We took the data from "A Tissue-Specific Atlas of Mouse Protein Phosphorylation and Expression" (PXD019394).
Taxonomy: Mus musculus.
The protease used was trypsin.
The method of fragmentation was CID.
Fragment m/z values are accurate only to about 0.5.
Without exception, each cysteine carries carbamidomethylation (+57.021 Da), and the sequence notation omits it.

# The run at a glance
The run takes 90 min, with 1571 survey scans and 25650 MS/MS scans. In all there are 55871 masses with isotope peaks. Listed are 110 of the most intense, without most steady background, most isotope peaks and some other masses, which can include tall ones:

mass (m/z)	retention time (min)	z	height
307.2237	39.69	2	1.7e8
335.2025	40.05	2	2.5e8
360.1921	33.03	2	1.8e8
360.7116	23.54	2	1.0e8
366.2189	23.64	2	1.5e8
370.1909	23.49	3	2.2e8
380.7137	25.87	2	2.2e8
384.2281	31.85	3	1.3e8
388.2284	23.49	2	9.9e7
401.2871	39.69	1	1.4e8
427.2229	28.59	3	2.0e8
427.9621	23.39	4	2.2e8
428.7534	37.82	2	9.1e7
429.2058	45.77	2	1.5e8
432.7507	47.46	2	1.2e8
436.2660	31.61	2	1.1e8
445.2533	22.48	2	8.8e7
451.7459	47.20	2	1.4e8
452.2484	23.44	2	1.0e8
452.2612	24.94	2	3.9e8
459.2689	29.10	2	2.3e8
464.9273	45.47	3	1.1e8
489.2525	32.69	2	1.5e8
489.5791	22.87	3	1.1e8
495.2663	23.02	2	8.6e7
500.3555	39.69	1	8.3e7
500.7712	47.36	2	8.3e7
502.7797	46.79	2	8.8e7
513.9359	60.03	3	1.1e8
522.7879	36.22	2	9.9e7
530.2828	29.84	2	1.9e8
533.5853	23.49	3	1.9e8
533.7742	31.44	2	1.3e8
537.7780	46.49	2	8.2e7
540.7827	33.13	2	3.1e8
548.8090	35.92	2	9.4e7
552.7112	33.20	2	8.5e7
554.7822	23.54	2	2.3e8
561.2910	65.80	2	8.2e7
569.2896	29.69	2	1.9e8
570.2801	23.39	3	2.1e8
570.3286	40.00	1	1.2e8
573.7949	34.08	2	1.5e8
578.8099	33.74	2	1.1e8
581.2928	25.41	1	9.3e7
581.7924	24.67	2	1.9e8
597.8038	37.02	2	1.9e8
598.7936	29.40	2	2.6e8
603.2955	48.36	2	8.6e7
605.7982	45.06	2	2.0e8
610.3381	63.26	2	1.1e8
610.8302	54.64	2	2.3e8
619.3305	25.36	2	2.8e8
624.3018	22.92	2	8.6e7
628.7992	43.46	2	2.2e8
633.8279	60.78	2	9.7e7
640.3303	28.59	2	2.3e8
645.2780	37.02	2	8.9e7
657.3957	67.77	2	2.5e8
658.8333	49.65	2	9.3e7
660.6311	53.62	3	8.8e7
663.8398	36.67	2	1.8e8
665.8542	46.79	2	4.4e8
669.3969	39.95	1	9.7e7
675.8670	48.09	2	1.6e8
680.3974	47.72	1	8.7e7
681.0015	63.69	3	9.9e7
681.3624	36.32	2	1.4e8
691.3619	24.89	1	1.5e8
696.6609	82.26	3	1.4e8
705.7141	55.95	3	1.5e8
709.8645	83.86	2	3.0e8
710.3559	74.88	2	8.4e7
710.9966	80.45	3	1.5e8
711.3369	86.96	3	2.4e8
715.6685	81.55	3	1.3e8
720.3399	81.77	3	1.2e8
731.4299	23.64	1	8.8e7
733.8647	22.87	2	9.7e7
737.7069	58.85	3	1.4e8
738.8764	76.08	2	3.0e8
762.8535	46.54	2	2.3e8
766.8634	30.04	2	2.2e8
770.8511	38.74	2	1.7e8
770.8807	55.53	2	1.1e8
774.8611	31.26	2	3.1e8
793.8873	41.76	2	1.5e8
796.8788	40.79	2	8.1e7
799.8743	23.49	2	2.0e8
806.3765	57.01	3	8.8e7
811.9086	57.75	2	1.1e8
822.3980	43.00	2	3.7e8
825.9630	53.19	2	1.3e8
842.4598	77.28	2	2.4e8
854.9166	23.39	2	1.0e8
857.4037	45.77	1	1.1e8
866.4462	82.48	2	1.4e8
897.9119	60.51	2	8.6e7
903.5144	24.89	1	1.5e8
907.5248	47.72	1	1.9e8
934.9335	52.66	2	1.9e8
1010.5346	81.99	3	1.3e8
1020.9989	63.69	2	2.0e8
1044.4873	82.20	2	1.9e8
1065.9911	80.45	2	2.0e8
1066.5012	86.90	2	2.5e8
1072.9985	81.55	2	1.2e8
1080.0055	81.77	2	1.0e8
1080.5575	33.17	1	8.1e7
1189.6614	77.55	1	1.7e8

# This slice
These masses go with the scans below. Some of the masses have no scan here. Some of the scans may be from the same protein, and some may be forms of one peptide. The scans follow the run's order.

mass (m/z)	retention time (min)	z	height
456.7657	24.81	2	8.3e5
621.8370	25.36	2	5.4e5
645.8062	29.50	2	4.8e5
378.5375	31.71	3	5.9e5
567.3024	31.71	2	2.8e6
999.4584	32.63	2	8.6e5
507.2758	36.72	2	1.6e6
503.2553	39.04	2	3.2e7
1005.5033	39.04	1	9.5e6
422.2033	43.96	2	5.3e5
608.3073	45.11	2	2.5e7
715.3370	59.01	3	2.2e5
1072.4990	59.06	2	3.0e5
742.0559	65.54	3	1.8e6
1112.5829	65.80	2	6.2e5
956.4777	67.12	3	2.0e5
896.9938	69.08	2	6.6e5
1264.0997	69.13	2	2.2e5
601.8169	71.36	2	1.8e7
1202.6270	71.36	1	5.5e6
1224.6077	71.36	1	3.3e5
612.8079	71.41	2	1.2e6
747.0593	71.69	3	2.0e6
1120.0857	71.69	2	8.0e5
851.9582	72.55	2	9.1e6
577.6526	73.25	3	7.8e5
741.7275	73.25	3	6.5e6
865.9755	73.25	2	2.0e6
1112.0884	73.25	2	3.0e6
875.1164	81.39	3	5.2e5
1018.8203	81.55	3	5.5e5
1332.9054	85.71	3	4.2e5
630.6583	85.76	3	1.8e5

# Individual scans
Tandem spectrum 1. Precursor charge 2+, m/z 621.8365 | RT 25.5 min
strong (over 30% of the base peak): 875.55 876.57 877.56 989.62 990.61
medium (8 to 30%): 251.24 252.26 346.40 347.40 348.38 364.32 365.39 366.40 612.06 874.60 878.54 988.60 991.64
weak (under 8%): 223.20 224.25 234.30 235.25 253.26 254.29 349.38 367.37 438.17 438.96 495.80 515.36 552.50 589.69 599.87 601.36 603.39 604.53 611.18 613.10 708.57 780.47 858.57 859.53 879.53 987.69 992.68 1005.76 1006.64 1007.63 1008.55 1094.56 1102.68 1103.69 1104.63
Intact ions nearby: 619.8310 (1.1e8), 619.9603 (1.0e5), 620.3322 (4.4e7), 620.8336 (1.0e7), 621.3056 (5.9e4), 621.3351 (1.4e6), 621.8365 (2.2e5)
Fragment ions: none made
Candidates, best first: unassigned

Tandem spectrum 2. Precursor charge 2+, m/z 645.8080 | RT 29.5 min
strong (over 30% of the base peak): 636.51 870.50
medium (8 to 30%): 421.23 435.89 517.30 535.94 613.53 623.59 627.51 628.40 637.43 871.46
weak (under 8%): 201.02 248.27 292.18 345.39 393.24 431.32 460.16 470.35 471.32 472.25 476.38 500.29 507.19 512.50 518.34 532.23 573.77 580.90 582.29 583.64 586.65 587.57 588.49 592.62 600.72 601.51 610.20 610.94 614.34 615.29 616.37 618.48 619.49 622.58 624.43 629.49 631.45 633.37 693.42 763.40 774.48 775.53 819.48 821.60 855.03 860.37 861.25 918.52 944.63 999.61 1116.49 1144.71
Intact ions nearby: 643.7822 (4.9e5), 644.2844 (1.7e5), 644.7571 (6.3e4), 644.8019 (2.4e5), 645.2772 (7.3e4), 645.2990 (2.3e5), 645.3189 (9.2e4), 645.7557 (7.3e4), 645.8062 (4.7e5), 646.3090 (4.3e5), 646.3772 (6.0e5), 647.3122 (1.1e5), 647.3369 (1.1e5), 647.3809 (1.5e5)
Fragment ions:
345.39  y3
517.30  y5
588.49  y6
870.50  y9
435.89  y9 2+
535.94  y11 2+
292.18  b3
421.23  b4
774.48  b8
1116.49  b12
393.24  a4
628.40  y7-NH3 or b6-H2O
636.51  prec-H2O 2+
775.53  b8 isotope
871.46  y9 isotope
Candidates, best first:
1. GYAEPQGAGDAVR [near certain, 99%]
From: Metallo-beta-lactamase domain-containing protein 1 (Mblac1, Q8BWY4)

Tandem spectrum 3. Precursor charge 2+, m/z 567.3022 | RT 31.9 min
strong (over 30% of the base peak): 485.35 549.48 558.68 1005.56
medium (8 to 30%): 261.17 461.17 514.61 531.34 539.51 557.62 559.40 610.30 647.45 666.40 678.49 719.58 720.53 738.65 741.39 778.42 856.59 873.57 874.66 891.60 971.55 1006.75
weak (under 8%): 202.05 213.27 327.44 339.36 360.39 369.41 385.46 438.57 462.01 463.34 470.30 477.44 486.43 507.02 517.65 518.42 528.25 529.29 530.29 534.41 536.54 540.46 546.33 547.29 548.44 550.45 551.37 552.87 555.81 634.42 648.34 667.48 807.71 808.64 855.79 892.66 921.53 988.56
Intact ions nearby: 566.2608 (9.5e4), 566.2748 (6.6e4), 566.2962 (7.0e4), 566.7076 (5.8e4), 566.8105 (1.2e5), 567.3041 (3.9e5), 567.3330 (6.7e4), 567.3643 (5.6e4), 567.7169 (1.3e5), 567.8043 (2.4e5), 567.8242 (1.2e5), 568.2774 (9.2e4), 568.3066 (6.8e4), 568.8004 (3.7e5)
Fragment ions:
261.17  y3
463.34  y5
647.45  y7
778.42  y8
891.60  y9
1005.56  y10
873.57  b8
988.56  y10-NH3
339.36  b3-NH3
470.30  b4-NH3
856.59  b8-NH3
485.35  b10-H2O 2+
558.68  prec-H2O 2+
648.34  y7 isotope
874.66  b8 isotope
892.66  y9 isotope
1006.75  y10 isotope
Candidates, best first:
1. KNIMALSDGGK [near certain, 99%]
From: Calbindin (Calb1, P12658)

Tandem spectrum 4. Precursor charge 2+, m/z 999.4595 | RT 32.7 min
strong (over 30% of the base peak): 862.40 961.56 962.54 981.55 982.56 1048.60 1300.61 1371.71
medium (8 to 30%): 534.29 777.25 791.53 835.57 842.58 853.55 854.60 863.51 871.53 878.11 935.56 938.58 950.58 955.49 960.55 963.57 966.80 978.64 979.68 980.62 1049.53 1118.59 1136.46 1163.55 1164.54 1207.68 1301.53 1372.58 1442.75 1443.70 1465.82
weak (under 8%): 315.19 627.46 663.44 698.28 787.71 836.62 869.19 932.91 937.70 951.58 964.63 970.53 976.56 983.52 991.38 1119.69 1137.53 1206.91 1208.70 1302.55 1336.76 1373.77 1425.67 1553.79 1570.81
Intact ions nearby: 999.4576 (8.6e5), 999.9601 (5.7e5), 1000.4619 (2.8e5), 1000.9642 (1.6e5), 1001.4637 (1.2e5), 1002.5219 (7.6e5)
Fragment ions:
534.29  y4
663.44  y5
791.53  y6
862.40  y7
961.56  y8
1048.60  y9
1163.55  y10
1300.61  y11
1371.71  y12
1442.75  y13
1570.81  y14
842.58  y15 2+
878.11  y16 2+
315.19  b3
627.46  b6
835.57  b8
950.58  b9
1207.68  b12
1425.67  y13-NH3
1553.79  y14-NH3
869.19  y16-H2O 2+
1118.59  b11-H2O
836.62  b8 isotope
863.51  y7 isotope
951.58  b9 isotope
1049.53  y9 isotope
1164.54  y10 isotope
1208.70  b12 isotope
1301.53  y11 isotope
1372.58  y12 isotope
1443.70  y13 isotope
Candidates, best first:
1. NEAIQAAHDSVAQEGQCR[Methyl] [toss-up, 50%]
2. NEAIQAAHDSVAQE[Methyl]GQCR [long shot, 35%]
From: Ubiquitin carboxyl-terminal hydrolase isozyme L1 (Uchl1, Q9R0P9)

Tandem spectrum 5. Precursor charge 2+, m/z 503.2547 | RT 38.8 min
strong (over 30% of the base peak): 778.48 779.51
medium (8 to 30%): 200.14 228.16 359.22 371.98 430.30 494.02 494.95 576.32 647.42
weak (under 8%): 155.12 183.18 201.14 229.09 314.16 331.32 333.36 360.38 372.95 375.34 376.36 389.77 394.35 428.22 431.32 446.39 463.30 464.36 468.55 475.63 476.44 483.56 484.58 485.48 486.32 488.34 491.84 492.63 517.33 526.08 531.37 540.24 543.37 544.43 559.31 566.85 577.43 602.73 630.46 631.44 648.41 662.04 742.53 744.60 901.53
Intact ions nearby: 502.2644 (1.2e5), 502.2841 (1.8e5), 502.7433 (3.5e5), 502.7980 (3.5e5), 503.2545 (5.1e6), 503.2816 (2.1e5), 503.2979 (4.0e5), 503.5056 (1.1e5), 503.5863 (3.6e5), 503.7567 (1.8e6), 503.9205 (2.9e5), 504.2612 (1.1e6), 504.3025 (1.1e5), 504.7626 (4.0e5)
Compared with scan 3, this peptide measures about 128.09 Da lighter. Recurring here: scan 3's y5, y7 and y8.
Fragment ions:
376.36  y4
463.30  y5
576.32  y6
647.42  y7
778.48  y8
228.16  b2
359.22  b3
430.30  b4
543.37  b5
559.31  y6-NH3
200.14  a2
494.02  prec-H2O 2+
360.38  b3 isotope
431.32  b4 isotope
464.36  y5 isotope
544.43  b5 isotope
577.43  y6 isotope
648.41  y7 isotope
779.51  y8 isotope
Candidates, best first:
1. NIMALSDGGK [near certain, 99%]
From: Calbindin (Calb1, P12658)

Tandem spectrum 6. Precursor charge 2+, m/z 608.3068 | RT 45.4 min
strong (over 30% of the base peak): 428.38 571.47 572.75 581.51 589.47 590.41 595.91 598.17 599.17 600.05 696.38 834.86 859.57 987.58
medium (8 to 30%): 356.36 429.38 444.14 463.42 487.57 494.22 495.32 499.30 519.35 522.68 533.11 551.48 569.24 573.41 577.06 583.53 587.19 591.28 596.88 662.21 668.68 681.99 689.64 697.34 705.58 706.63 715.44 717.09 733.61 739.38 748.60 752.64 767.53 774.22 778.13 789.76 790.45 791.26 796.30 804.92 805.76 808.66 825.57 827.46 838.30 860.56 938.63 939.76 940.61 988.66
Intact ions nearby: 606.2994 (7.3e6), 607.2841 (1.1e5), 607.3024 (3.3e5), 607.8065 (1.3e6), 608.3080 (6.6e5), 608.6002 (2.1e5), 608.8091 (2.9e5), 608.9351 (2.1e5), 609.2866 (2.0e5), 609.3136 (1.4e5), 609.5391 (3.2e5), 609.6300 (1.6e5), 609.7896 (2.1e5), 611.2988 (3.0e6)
Fragment ions: none made
Candidates, best first: none found

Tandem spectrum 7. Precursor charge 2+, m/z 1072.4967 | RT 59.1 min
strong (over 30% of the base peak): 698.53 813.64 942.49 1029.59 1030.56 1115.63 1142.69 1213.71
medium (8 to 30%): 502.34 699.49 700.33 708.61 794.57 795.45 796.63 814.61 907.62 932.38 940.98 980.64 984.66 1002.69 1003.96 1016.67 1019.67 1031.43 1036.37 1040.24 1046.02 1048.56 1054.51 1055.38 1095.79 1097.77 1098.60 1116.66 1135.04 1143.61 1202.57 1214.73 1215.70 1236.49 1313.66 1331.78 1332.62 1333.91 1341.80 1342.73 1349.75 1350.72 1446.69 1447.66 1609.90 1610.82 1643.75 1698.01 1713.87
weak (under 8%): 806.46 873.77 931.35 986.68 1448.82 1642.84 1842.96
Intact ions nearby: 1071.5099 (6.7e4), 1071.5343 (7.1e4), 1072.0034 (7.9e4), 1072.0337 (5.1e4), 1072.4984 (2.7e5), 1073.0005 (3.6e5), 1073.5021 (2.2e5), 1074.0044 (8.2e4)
Fragment ions:
502.34  y4
698.53  y6
813.64  y7
942.49  y8
1029.59  y9
1142.69  y10
1213.71  y11
1341.80  y12
931.35  b8
1115.63  b10
1202.57  b11
1331.78  b12
1446.69  b13
1642.84  b15
1713.87  b16
795.45  y7-H2O
1313.66  b12-H2O
699.49  y6 isotope
814.61  y7 isotope
1030.56  y9 isotope
1116.66  b10 isotope
1143.61  y10 isotope
1214.73  y11 isotope
1332.62  b12 isotope
1342.73  y12 isotope
1447.66  b13 isotope
Candidates, best first:
1. LGDEDSWQALSEDPVAQQR [near certain, 99%]
From: Metallo-beta-lactamase domain-containing protein 1 (Mblac1, Q8BWY4)

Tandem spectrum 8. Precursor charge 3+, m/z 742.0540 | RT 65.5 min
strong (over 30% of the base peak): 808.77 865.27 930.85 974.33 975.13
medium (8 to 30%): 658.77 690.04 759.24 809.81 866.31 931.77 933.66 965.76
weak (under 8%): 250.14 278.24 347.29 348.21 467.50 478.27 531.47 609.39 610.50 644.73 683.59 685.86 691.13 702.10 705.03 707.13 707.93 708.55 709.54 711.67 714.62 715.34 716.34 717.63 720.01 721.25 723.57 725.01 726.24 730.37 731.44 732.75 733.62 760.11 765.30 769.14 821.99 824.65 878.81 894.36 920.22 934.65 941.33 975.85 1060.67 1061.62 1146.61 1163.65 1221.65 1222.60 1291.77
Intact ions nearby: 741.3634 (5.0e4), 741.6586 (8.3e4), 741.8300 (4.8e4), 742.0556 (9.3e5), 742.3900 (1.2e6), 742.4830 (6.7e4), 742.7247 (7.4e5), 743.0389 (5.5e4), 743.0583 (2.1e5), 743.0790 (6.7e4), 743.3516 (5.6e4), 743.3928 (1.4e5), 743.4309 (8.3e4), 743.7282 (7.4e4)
Fragment ions:
723.57  y7
933.66  y9
467.50  y9 2+
531.47  y10 2+
644.73  y12 2+
702.10  y13 2+
759.24  y14 2+
808.77  y15 2+
865.27  y16 2+
930.85  y17 2+
974.33  y18 2+
278.24  b2
609.39  b5
708.55  b6
1163.65  b10
1291.77  b11
347.29  b3-H2O
478.27  b4-H2O
250.14  a2
610.50  b5 isotope
709.54  b6 isotope
934.65  y9 isotope
Candidates, best first:
1. NYSMIVNN[Deamidated]LLKPISVESSSK [likely, 80%]
2. NYSMIVN[Deamidated]NLLKPISVESSSK [long shot, 15%]
From: Calcyclin-binding protein (Cacybp, Q9CXW3)

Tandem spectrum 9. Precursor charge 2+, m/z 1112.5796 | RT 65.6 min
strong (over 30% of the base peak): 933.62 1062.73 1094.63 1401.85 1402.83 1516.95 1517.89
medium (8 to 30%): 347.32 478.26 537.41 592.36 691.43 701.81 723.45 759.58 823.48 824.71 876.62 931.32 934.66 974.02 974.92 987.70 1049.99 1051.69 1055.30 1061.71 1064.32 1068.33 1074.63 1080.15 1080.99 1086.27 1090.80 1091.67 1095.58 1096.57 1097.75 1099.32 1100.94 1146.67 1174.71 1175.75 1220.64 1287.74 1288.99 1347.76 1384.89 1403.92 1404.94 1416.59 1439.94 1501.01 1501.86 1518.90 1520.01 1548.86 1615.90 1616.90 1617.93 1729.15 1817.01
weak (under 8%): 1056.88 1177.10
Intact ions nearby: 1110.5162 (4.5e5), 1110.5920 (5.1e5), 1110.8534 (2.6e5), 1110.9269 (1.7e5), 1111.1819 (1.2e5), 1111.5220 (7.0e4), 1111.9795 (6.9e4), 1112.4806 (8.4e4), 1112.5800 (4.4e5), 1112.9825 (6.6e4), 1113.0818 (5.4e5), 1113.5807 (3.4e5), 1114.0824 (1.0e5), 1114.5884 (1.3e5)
Fragment ions:
537.41  y5
723.45  y7
933.62  y9
1061.71  y10
1174.71  y11
1287.74  y12
1401.85  y13
701.81  y13 2+
1516.95  y14
1615.90  y15
1729.15  y16
823.48  b7
1817.01  b16
1384.89  y13-NH3
347.32  b3-H2O
478.26  b4-H2O
592.36  b5-NH3
691.43  b6-NH3
1146.67  b10-NH3
934.66  y9 isotope
1175.75  y11 isotope
1402.83  y13 isotope
1517.89  y14 isotope
Candidates, best first:
1. NYSMIVN[Deamidated]NLLKPISVESSSK [very likely, 95%]
From: Calcyclin-binding protein (Cacybp, Q9CXW3)

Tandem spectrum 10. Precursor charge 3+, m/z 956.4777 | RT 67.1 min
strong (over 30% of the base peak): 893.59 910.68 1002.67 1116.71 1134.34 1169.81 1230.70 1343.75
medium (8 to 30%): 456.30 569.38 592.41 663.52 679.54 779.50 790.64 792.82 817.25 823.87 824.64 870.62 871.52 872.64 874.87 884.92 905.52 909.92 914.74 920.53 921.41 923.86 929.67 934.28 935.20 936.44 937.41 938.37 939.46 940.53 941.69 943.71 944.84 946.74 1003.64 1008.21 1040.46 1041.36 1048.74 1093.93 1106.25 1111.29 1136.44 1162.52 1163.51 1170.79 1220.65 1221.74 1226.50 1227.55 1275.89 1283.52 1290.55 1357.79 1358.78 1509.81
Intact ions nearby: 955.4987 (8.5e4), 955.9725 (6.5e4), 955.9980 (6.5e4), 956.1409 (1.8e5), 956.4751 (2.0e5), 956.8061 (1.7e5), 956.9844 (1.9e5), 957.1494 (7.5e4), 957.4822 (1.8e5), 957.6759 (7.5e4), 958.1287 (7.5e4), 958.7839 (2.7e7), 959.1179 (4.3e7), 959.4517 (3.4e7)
Fragment ions:
1048.74  y9
1163.51  y10
1220.65  y11
1357.79  y12
679.54  y12 2+
792.82  y14 2+
1134.34  y20 2+
1169.81  y21 2+
1226.50  y22 2+
1275.89  y23 2+
893.59  y24 3+
1040.46  b10
1283.52  b12
1509.81  b14
823.87  b15 2+
909.92  b17 2+
1111.29  b21 2+
1290.55  b24 2+
1008.21  b19-H2O 2+
1221.74  y11 isotope
1358.78  y12 isotope
Candidates, best first:
1. MGQVLAGMHDQDLIHGDLTTSNMLLR via the M+1 peak [very likely, 90%]
2. MGQVLAGMHDQDLIHGDLTTSN[Deamidated]MLLR [long shot, 10%]
From: EKC/KEOPS complex subunit Tp53rkb (Tp53rkb, Q99PW4)

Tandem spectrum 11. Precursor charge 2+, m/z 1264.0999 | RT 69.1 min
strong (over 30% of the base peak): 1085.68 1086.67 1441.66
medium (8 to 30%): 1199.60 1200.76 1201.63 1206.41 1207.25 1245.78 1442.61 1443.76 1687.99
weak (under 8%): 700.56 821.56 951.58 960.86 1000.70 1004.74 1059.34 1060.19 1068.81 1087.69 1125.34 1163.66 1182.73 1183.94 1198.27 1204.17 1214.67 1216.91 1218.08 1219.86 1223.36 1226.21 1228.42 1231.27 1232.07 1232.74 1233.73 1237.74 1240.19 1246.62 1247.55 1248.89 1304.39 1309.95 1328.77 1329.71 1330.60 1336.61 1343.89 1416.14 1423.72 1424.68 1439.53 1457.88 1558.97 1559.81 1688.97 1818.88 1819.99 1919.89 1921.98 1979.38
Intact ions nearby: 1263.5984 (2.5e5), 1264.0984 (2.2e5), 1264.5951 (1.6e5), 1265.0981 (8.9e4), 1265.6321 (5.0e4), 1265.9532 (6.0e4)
Fragment ions:
700.56  y6
1085.68  y9
1200.76  y10
1328.77  y11
1457.88  y12
1558.97  y13
1687.99  y14
1206.41  y20 2+
1441.66  b12
1182.73  y10-H2O
821.56  b7-H2O
1423.72  b12-H2O
1921.98  b16-H2O
1086.67  y9 isotope
1201.63  y10 isotope
1329.71  y11 isotope
1442.61  b12 isotope
1559.81  y13 isotope
1688.97  y14 isotope
Candidates, best first:
1. DYIQSTMETEKDPQCLLDLAR via the M+1 peak [near certain, 98%]
From: EKC/KEOPS complex subunit Tp53rkb (Tp53rkb, Q99PW4)

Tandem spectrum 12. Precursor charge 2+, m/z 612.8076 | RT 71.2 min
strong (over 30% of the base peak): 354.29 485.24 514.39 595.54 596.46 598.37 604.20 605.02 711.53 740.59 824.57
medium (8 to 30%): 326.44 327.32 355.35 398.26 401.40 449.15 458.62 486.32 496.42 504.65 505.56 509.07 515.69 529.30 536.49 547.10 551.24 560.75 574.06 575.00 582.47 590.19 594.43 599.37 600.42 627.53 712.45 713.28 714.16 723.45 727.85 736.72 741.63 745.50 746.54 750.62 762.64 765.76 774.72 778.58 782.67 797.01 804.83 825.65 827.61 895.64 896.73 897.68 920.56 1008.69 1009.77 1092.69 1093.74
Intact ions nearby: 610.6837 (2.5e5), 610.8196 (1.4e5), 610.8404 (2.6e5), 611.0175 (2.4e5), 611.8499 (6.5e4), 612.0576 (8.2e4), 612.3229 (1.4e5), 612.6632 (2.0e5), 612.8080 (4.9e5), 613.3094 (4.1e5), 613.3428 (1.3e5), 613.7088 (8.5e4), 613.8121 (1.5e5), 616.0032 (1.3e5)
Fragment ions:
327.32  y3
398.26  y4
485.24  y5
598.37  y6
711.53  y7
824.57  y8
895.64  y9
1008.69  y10
401.40  b4
514.39  b5
627.53  b6
740.59  b7
827.61  b8
1092.69  b11
496.42  b5-H2O
604.20  prec-H2O 2+
486.32  y5 isotope
599.37  y6 isotope
741.63  b7 isotope
1009.77  y10 isotope
1093.74  b11 isotope
Candidates, best first:
1. TDLALILSAGDN + a sodium ion in place of a proton (+21.982 Da) (site open) [very likely, 90%]
From: Calbindin (Calb1, P12658)

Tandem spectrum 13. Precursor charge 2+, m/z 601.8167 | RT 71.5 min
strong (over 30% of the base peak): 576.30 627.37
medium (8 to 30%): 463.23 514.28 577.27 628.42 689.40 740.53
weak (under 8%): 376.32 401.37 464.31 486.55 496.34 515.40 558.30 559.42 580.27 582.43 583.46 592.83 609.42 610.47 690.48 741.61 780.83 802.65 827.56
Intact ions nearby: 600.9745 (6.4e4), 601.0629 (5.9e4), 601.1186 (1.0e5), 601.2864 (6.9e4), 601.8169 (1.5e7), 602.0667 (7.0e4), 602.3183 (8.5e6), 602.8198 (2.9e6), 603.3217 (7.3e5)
Relative to scan 12, this peptide measures about 21.98 Da lighter. Shared peaks include scan 12's b4, b5, b6, b7 and b8. Moved by the same mass: scan 12's y4 to 376.32, y5 to 463.23, y6 to 576.30, y7 to 689.40.
Fragment ions:
376.32  y4
463.23  y5
576.30  y6
689.40  y7
401.37  b4
514.28  b5
627.37  b6
740.53  b7
827.56  b8
496.34  b5-H2O
609.42  b6-H2O
464.31  y5 isotope
515.40  b5 isotope
577.27  y6 isotope
610.47  b6-H2O isotope
628.42  b6 isotope
690.48  y7 isotope
741.61  b7 isotope
Candidates, best first:
1. TDLALILSAGDN [very likely, 90%]
From: Calbindin (Calb1, P12658)

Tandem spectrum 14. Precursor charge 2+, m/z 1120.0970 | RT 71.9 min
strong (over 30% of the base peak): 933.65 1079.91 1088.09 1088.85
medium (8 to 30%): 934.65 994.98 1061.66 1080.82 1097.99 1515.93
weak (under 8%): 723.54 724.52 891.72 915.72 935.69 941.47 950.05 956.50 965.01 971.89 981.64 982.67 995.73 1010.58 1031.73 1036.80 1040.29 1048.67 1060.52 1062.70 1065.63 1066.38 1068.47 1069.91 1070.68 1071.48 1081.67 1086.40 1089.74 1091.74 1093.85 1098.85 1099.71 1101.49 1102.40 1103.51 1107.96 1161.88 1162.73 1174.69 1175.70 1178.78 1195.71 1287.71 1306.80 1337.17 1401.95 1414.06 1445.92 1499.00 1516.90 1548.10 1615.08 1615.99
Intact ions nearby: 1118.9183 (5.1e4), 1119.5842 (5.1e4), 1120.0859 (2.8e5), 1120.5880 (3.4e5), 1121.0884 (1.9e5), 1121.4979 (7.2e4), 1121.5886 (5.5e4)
Relative to scan 9, the neutral mass is about 15.03 Da heavier. The peaks in common include scan 9's y7, y9, y10, y11 and y13.
Fragment ions:
723.54  y7
933.65  y9
1061.66  y10
1174.69  y11
1401.95  y13
1515.93  y14
1615.08  y15
981.64  y18 2+
1065.63  b9
1178.78  b10
1306.80  b11
1048.67  b9-NH3
934.65  y9 isotope
1062.70  y10 isotope
1175.70  y11 isotope
1615.99  y15 isotope
Candidates, best first:
1. NYSM[Oxidation]IVNNLLKPISVESSSK [very likely, 90%]
From: Calcyclin-binding protein (Cacybp, Q9CXW3)

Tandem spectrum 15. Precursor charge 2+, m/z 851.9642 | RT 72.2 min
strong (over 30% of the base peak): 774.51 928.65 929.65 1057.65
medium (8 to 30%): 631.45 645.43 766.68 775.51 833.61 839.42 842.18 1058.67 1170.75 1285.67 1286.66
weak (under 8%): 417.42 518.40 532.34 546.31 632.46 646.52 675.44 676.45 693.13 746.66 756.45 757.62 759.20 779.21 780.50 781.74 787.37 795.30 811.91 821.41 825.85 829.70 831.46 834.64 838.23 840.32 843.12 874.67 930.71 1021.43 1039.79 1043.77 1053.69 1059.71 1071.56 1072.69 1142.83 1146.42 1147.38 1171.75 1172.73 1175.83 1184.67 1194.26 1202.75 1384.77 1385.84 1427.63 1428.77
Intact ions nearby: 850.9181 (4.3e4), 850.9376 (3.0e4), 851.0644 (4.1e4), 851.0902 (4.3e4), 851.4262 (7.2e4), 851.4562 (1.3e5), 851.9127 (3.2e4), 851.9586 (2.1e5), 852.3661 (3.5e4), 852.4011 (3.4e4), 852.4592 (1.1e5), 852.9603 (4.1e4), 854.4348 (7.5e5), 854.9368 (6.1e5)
Fragment ions:
518.40  y4
631.45  y5
831.46  y7
928.65  y8
1057.65  y9
1170.75  y10
1285.67  y11
1384.77  y12
766.68  y13 2+
417.42  b4
532.34  b5
645.43  b6
774.51  b7
1071.56  b10
1184.67  b11
1428.77  b13
756.45  b7-H2O
1053.69  b10-H2O
632.46  y5 isotope
646.52  b6 isotope
757.62  b7-H2O isotope
775.51  b7 isotope
929.65  y8 isotope
1058.67  y9 isotope
1072.69  b10 isotope
1171.75  y10 isotope
1286.66  y11 isotope
1385.84  y12 isotope
Candidates, best first:
1. AVFVDLEPTVIDEVR via the M+1 peak [very likely, 90%]
From: Tubulin alpha-1A chain (Tuba1a, P68369) (or a close relative)

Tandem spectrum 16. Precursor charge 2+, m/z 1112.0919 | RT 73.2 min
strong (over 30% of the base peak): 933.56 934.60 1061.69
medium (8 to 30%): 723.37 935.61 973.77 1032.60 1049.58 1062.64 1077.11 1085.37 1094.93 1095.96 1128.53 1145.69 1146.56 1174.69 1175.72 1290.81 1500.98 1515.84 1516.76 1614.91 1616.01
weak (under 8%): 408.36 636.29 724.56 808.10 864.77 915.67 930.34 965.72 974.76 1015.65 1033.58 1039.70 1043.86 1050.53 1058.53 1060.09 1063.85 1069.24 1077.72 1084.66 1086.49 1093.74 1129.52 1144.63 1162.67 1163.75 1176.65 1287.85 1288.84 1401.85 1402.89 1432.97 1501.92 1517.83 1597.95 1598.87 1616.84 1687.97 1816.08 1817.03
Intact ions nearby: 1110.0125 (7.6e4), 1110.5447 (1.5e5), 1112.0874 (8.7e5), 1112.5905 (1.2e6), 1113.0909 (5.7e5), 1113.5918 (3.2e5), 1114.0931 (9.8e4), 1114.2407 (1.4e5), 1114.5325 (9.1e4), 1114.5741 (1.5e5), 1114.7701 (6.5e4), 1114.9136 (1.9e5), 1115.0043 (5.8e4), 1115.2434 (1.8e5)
Relative to scan 9, the neutral mass is about 0.98 Da lighter. Shared peaks include scan 9's y7, y9, y10, y11, y12 and y13.
Fragment ions:
408.36  y4
636.29  y6
723.37  y7
933.56  y9
1061.69  y10
1174.69  y11
1287.85  y12
1401.85  y13
1515.84  y14
1614.91  y15
808.10  y15 2+
864.77  y16 2+
973.77  y18 2+
1049.58  b9
1162.67  b10
1290.81  b11
1500.98  b13
1816.08  b16
915.67  y9-H2O
1597.95  y15-NH3
1032.60  b9-NH3
1144.63  b10-H2O
1145.69  b10-NH3
724.56  y7 isotope
934.60  y9 isotope
1033.58  b9-NH3 isotope
1050.53  b9 isotope
1062.64  y10 isotope
1146.56  b10-NH3 isotope
1163.75  b10 isotope
1175.72  y11 isotope
1288.84  y12 isotope
1402.89  y13 isotope
1501.92  b13 isotope
1516.76  y14 isotope
1598.87  y15-NH3 isotope
1616.01  y15 isotope
1817.03  b16 isotope
Candidates, best first:
1. NYSMIVNNLLKPISVESSSK [near certain, 99%]
From: Calcyclin-binding protein (Cacybp, Q9CXW3)

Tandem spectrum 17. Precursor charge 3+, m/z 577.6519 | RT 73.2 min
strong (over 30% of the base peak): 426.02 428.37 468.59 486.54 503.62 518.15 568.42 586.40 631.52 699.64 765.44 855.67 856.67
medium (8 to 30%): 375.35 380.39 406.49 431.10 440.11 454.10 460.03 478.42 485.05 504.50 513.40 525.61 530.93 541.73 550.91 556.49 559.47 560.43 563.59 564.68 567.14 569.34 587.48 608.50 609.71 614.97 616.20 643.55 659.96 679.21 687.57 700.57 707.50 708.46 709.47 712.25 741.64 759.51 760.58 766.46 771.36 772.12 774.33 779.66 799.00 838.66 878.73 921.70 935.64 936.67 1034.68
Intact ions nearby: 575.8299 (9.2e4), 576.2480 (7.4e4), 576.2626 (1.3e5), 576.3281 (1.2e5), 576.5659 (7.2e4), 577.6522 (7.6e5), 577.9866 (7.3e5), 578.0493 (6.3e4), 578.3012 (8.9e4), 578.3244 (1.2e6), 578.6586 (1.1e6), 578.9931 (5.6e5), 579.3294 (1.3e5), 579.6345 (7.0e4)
Fragment ions:
375.35  y3
759.51  y7
486.54  y9 2+
760.58  b7
614.97  b11 2+
643.55  b12 2+
679.21  b13 2+
855.67  b8-H2O
428.37  b8-H2O 2+ or y4-H2O
550.91  y10 2+ or b10 2+
631.52  b6 or y6
Candidates, best first:
1. LFLSGLELVQQGAEAR [very likely, 90%]
From: EKC/KEOPS complex subunit Tp53rkb (Tp53rkb, Q99PW4)

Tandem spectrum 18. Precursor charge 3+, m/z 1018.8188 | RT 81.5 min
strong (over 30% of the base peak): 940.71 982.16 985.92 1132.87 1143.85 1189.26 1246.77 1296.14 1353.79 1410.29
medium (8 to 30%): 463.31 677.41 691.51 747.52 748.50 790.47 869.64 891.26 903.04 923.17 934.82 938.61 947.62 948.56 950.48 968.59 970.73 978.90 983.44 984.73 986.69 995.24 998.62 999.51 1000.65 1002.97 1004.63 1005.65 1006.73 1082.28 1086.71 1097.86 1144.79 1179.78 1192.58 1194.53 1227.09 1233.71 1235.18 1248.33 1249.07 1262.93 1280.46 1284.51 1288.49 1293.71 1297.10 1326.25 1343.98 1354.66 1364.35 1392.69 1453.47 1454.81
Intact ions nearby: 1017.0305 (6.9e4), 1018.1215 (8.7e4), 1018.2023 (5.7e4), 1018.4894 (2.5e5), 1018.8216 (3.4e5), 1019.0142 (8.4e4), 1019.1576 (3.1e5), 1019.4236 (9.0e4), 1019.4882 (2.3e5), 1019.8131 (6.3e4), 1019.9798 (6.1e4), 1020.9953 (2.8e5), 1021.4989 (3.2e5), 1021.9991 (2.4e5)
Fragment ions:
869.64  y8
983.44  y9
938.61  y16 2+
982.16  y17 2+
1082.28  y19 2+
1132.87  y20 2+
1189.26  y21 2+
1246.77  y22 2+
1296.14  y23 2+
1353.79  y24 2+
903.04  y24 3+
1410.29  y25 2+
940.71  y25 3+
463.31  b4
677.41  b6
790.47  b7
891.26  b8
1004.63  b9
970.73  b17 2+
Candidates, best first:
1. AYLDVDITLSSEAFHNYMNAAMVHVNK via the M+1 peak [toss-up, 60%]
2. AYLDVDITLSSEAFHN[Deamidated]YMNAAMVHVNK [long shot, 15%]
3. AYLDVDITLSSEAFHNYMN[Deamidated]AAMVHVNK [long shot, 10%]
From: Isoform 3 of Reticulon-3 (Rtn3, Q9ES97-3) (or a close relative)

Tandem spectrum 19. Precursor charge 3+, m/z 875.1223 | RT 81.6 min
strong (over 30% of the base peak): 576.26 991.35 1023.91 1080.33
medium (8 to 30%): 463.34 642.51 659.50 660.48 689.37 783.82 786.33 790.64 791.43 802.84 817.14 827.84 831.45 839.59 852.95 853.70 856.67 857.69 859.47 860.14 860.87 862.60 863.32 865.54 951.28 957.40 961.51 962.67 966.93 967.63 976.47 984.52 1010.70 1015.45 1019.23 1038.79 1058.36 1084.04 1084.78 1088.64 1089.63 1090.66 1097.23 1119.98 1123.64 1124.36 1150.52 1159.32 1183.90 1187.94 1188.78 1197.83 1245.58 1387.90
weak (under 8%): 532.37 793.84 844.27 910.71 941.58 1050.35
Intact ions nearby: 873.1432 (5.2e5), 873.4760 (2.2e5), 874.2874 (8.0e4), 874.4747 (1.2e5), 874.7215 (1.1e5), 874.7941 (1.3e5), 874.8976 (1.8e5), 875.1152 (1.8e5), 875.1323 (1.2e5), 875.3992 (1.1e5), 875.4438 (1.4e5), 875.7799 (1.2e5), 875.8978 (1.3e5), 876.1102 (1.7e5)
Fragment ions:
463.34  y5
576.26  y6
689.37  y7
910.71  y17 2+
1197.83  y23 2+
967.63  b18 2+
1023.91  b19 2+
1080.33  b20 2+
1124.36  b21 2+
786.33  b8-NH3
Candidates, best first:
1. N[Deamidated]IMALSDGGKLYRTDLALILSAGDN via the M+1 peak [likely, 80%]
2. NIMALSDGGKLYRTDLALILSAGDN via the M+2 peak [long shot, 10%]
From: Calbindin (Calb1, P12658)

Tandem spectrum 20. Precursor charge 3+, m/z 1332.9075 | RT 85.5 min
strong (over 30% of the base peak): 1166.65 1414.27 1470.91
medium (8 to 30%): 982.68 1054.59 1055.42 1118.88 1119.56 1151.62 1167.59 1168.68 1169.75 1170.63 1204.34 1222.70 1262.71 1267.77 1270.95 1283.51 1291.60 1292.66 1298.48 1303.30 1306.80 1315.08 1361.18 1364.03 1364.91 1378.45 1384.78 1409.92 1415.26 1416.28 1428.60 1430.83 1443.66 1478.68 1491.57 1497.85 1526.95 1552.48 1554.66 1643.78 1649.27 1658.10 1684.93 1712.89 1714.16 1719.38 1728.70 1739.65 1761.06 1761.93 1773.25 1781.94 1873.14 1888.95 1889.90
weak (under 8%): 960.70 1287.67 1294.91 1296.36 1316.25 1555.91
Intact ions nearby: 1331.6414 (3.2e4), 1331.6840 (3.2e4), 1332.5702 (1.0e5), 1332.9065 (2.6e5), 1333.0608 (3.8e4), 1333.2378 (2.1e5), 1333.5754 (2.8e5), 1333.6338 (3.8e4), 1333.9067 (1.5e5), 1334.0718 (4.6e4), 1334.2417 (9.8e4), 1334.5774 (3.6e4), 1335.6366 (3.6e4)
Fragment ions:
982.68  y8
1166.65  y10
1443.66  y13
1054.59  y19 2+
1118.88  y20 2+
1414.27  y25 2+
1470.91  y26 2+
1649.27  y29 2+
1684.93  y30 2+
1169.75  b11
1430.83  b13
1761.06  b16
1888.95  b17
1781.94  b33 2+
1167.59  y10 isotope
1170.63  b11 isotope
1761.93  b16 isotope
1889.90  b17 isotope
Candidates, best first:
1. VNVEVSAEDLLTCCGIQCGDGCN[Deamidated]GGYPSGAWSFWTK via the M+1 peak [likely, 80%]
2. VNVEVSAEDLLTCCGIQ[Deamidated]CGDGCN[Deamidated]GGYPSGAWSFWTK [long shot, 5%]
From: Cathepsin B (Ctsb, P10605)

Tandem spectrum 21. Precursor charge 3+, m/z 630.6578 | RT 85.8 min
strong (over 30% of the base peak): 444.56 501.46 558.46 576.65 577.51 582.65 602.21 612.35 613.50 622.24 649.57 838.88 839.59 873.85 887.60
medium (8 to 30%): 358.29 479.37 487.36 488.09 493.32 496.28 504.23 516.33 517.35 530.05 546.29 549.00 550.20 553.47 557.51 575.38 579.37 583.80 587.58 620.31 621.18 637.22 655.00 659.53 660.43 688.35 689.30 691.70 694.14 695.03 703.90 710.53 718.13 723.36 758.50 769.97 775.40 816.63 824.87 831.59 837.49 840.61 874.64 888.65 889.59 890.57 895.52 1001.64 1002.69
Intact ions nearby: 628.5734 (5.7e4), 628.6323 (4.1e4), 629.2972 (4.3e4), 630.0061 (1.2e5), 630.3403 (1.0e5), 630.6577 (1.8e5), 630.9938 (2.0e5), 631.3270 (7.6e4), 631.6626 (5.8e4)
Fragment ions:
504.23  y4
575.38  y5
688.35  y6
775.40  y7
1001.64  y9
501.46  y9 2+
530.05  y10 2+
622.24  y12 2+
873.85  y16 2+
558.46  b11 2+
602.21  b12 2+
694.14  b14 2+
358.29  y3-NH3
649.57  b13-H2O 2+
Candidates, best first:
1. GSPDQYLAGLLSLAENNK [near certain, 99%]
From: Deoxyribonuclease TATDN1 (Tatdn1, Q6P8M1)

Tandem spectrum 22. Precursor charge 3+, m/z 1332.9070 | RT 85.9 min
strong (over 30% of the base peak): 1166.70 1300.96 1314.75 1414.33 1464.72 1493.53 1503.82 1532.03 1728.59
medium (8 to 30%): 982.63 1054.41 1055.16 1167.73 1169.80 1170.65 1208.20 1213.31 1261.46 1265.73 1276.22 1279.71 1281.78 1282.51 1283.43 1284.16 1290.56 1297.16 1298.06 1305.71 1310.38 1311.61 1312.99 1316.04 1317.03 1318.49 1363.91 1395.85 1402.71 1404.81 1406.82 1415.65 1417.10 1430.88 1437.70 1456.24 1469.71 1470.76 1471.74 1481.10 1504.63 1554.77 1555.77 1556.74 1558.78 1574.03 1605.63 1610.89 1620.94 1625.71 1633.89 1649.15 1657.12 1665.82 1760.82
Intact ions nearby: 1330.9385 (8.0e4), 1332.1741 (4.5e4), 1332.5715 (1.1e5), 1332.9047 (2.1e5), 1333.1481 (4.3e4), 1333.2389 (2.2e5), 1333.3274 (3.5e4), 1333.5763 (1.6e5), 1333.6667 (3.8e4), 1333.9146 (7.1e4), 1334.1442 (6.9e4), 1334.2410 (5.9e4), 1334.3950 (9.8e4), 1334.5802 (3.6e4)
Fragment ions:
982.63  y8
1166.70  y10
1558.78  y14
1054.41  y19 2+
1283.43  y23 2+
1363.91  y24 2+
1414.33  y25 2+
1649.15  y29 2+
1728.59  y31 2+
1169.80  b11
1430.88  b13
1760.82  b16
1305.71  b24 2+
1415.65  b26 2+
1311.61  y11-H2O
1167.73  y10 isotope
1170.65  b11 isotope
Candidates, best first:
1. VNVEVSAEDLLTCCGIQCGDGCN[Deamidated]GGYPSGAWSFWTK via the M+1 peak [likely, 80%]
From: Cathepsin B (Ctsb, P10605), if the peptide is right

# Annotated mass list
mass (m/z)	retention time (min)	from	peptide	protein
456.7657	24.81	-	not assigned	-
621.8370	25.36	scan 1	not assigned	-
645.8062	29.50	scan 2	GYAEPQGAGDAVR	Mblac1
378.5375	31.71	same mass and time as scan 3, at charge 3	KNIMALSDGGK	Calb1
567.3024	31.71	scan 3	KNIMALSDGGK	Calb1
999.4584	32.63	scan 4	NEAIQAAHDSVAQEGQCR[Methyl] (site uncertain)	Uchl1
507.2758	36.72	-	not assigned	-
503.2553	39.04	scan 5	NIMALSDGGK	Calb1
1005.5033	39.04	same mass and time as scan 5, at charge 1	NIMALSDGGK	Calb1
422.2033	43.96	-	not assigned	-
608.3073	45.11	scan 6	not assigned	-
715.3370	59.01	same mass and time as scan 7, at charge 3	LGDEDSWQALSEDPVAQQR	Mblac1
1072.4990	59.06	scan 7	LGDEDSWQALSEDPVAQQR	Mblac1
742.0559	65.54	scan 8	NYSMIVNN[Deamidated]LLKPISVESSSK (site uncertain)	Cacybp
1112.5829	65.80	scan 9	NYSMIVN[Deamidated]NLLKPISVESSSK	Cacybp
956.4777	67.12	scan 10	MGQVLAGMHDQDLIHGDLTTSNMLLR via the M+1 peak	Tp53rkb
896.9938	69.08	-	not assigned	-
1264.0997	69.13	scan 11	DYIQSTMETEKDPQCLLDLAR via the M+1 peak	Tp53rkb
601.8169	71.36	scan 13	TDLALILSAGDN	Calb1
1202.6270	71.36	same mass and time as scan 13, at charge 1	TDLALILSAGDN	Calb1
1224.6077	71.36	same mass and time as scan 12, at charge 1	TDLALILSAGDN with a sodium ion in place of a proton (+21.982 Da); the site is not settled	Calb1
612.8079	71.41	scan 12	TDLALILSAGDN with a sodium ion in place of a proton (+21.982 Da) (unlocalised)	Calb1
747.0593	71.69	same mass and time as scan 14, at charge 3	NYSM[Oxidation]IVNNLLKPISVESSSK	Cacybp
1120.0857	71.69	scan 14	NYSM[Oxidation]IVNNLLKPISVESSSK	Cacybp
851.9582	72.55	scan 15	AVFVDLEPTVIDEVR via the M+1 peak	Tuba1a (or a close relative)
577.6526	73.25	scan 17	LFLSGLELVQQGAEAR	Tp53rkb
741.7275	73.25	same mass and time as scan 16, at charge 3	NYSMIVNNLLKPISVESSSK	Cacybp
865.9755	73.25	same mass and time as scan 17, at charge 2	LFLSGLELVQQGAEAR	Tp53rkb
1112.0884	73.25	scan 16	NYSMIVNNLLKPISVESSSK	Cacybp
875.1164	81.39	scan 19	N[Deamidated]IMALSDGGKLYRTDLALILSAGDN via the M+1 peak (uncertain)	Calb1
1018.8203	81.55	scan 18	AYLDVDITLSSEAFHNYMNAAMVHVNK via the M+1 peak (modification uncertain)	Rtn3 (or a close relative)
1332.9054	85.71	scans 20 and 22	VNVEVSAEDLLTCCGIQCGDGCN[Deamidated]GGYPSGAWSFWTK via the M+1 peak (uncertain)	Ctsb
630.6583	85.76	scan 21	GSPDQYLAGLLSLAENNK	Tatdn1

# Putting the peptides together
- Scans 2 and 7: 2 peptides of Metallo-beta-lactamase domain-containing protein 1 (Mblac1, Q8BWY4). These scans cover residues 31-43 and 201-219 of its 260 residues.
- Scans 3, 5, 12, 13 and 19: 4 peptides of Calbindin (Calb1, P12658). These scans cover residues 236-261 of its 261 residues.
- Scans 10, 11 and 17: 3 peptides of EKC/KEOPS complex subunit Tp53rkb (Tp53rkb, Q99PW4). These scans cover residues 22-37, 115-135 and 137-162 of its 244 residues.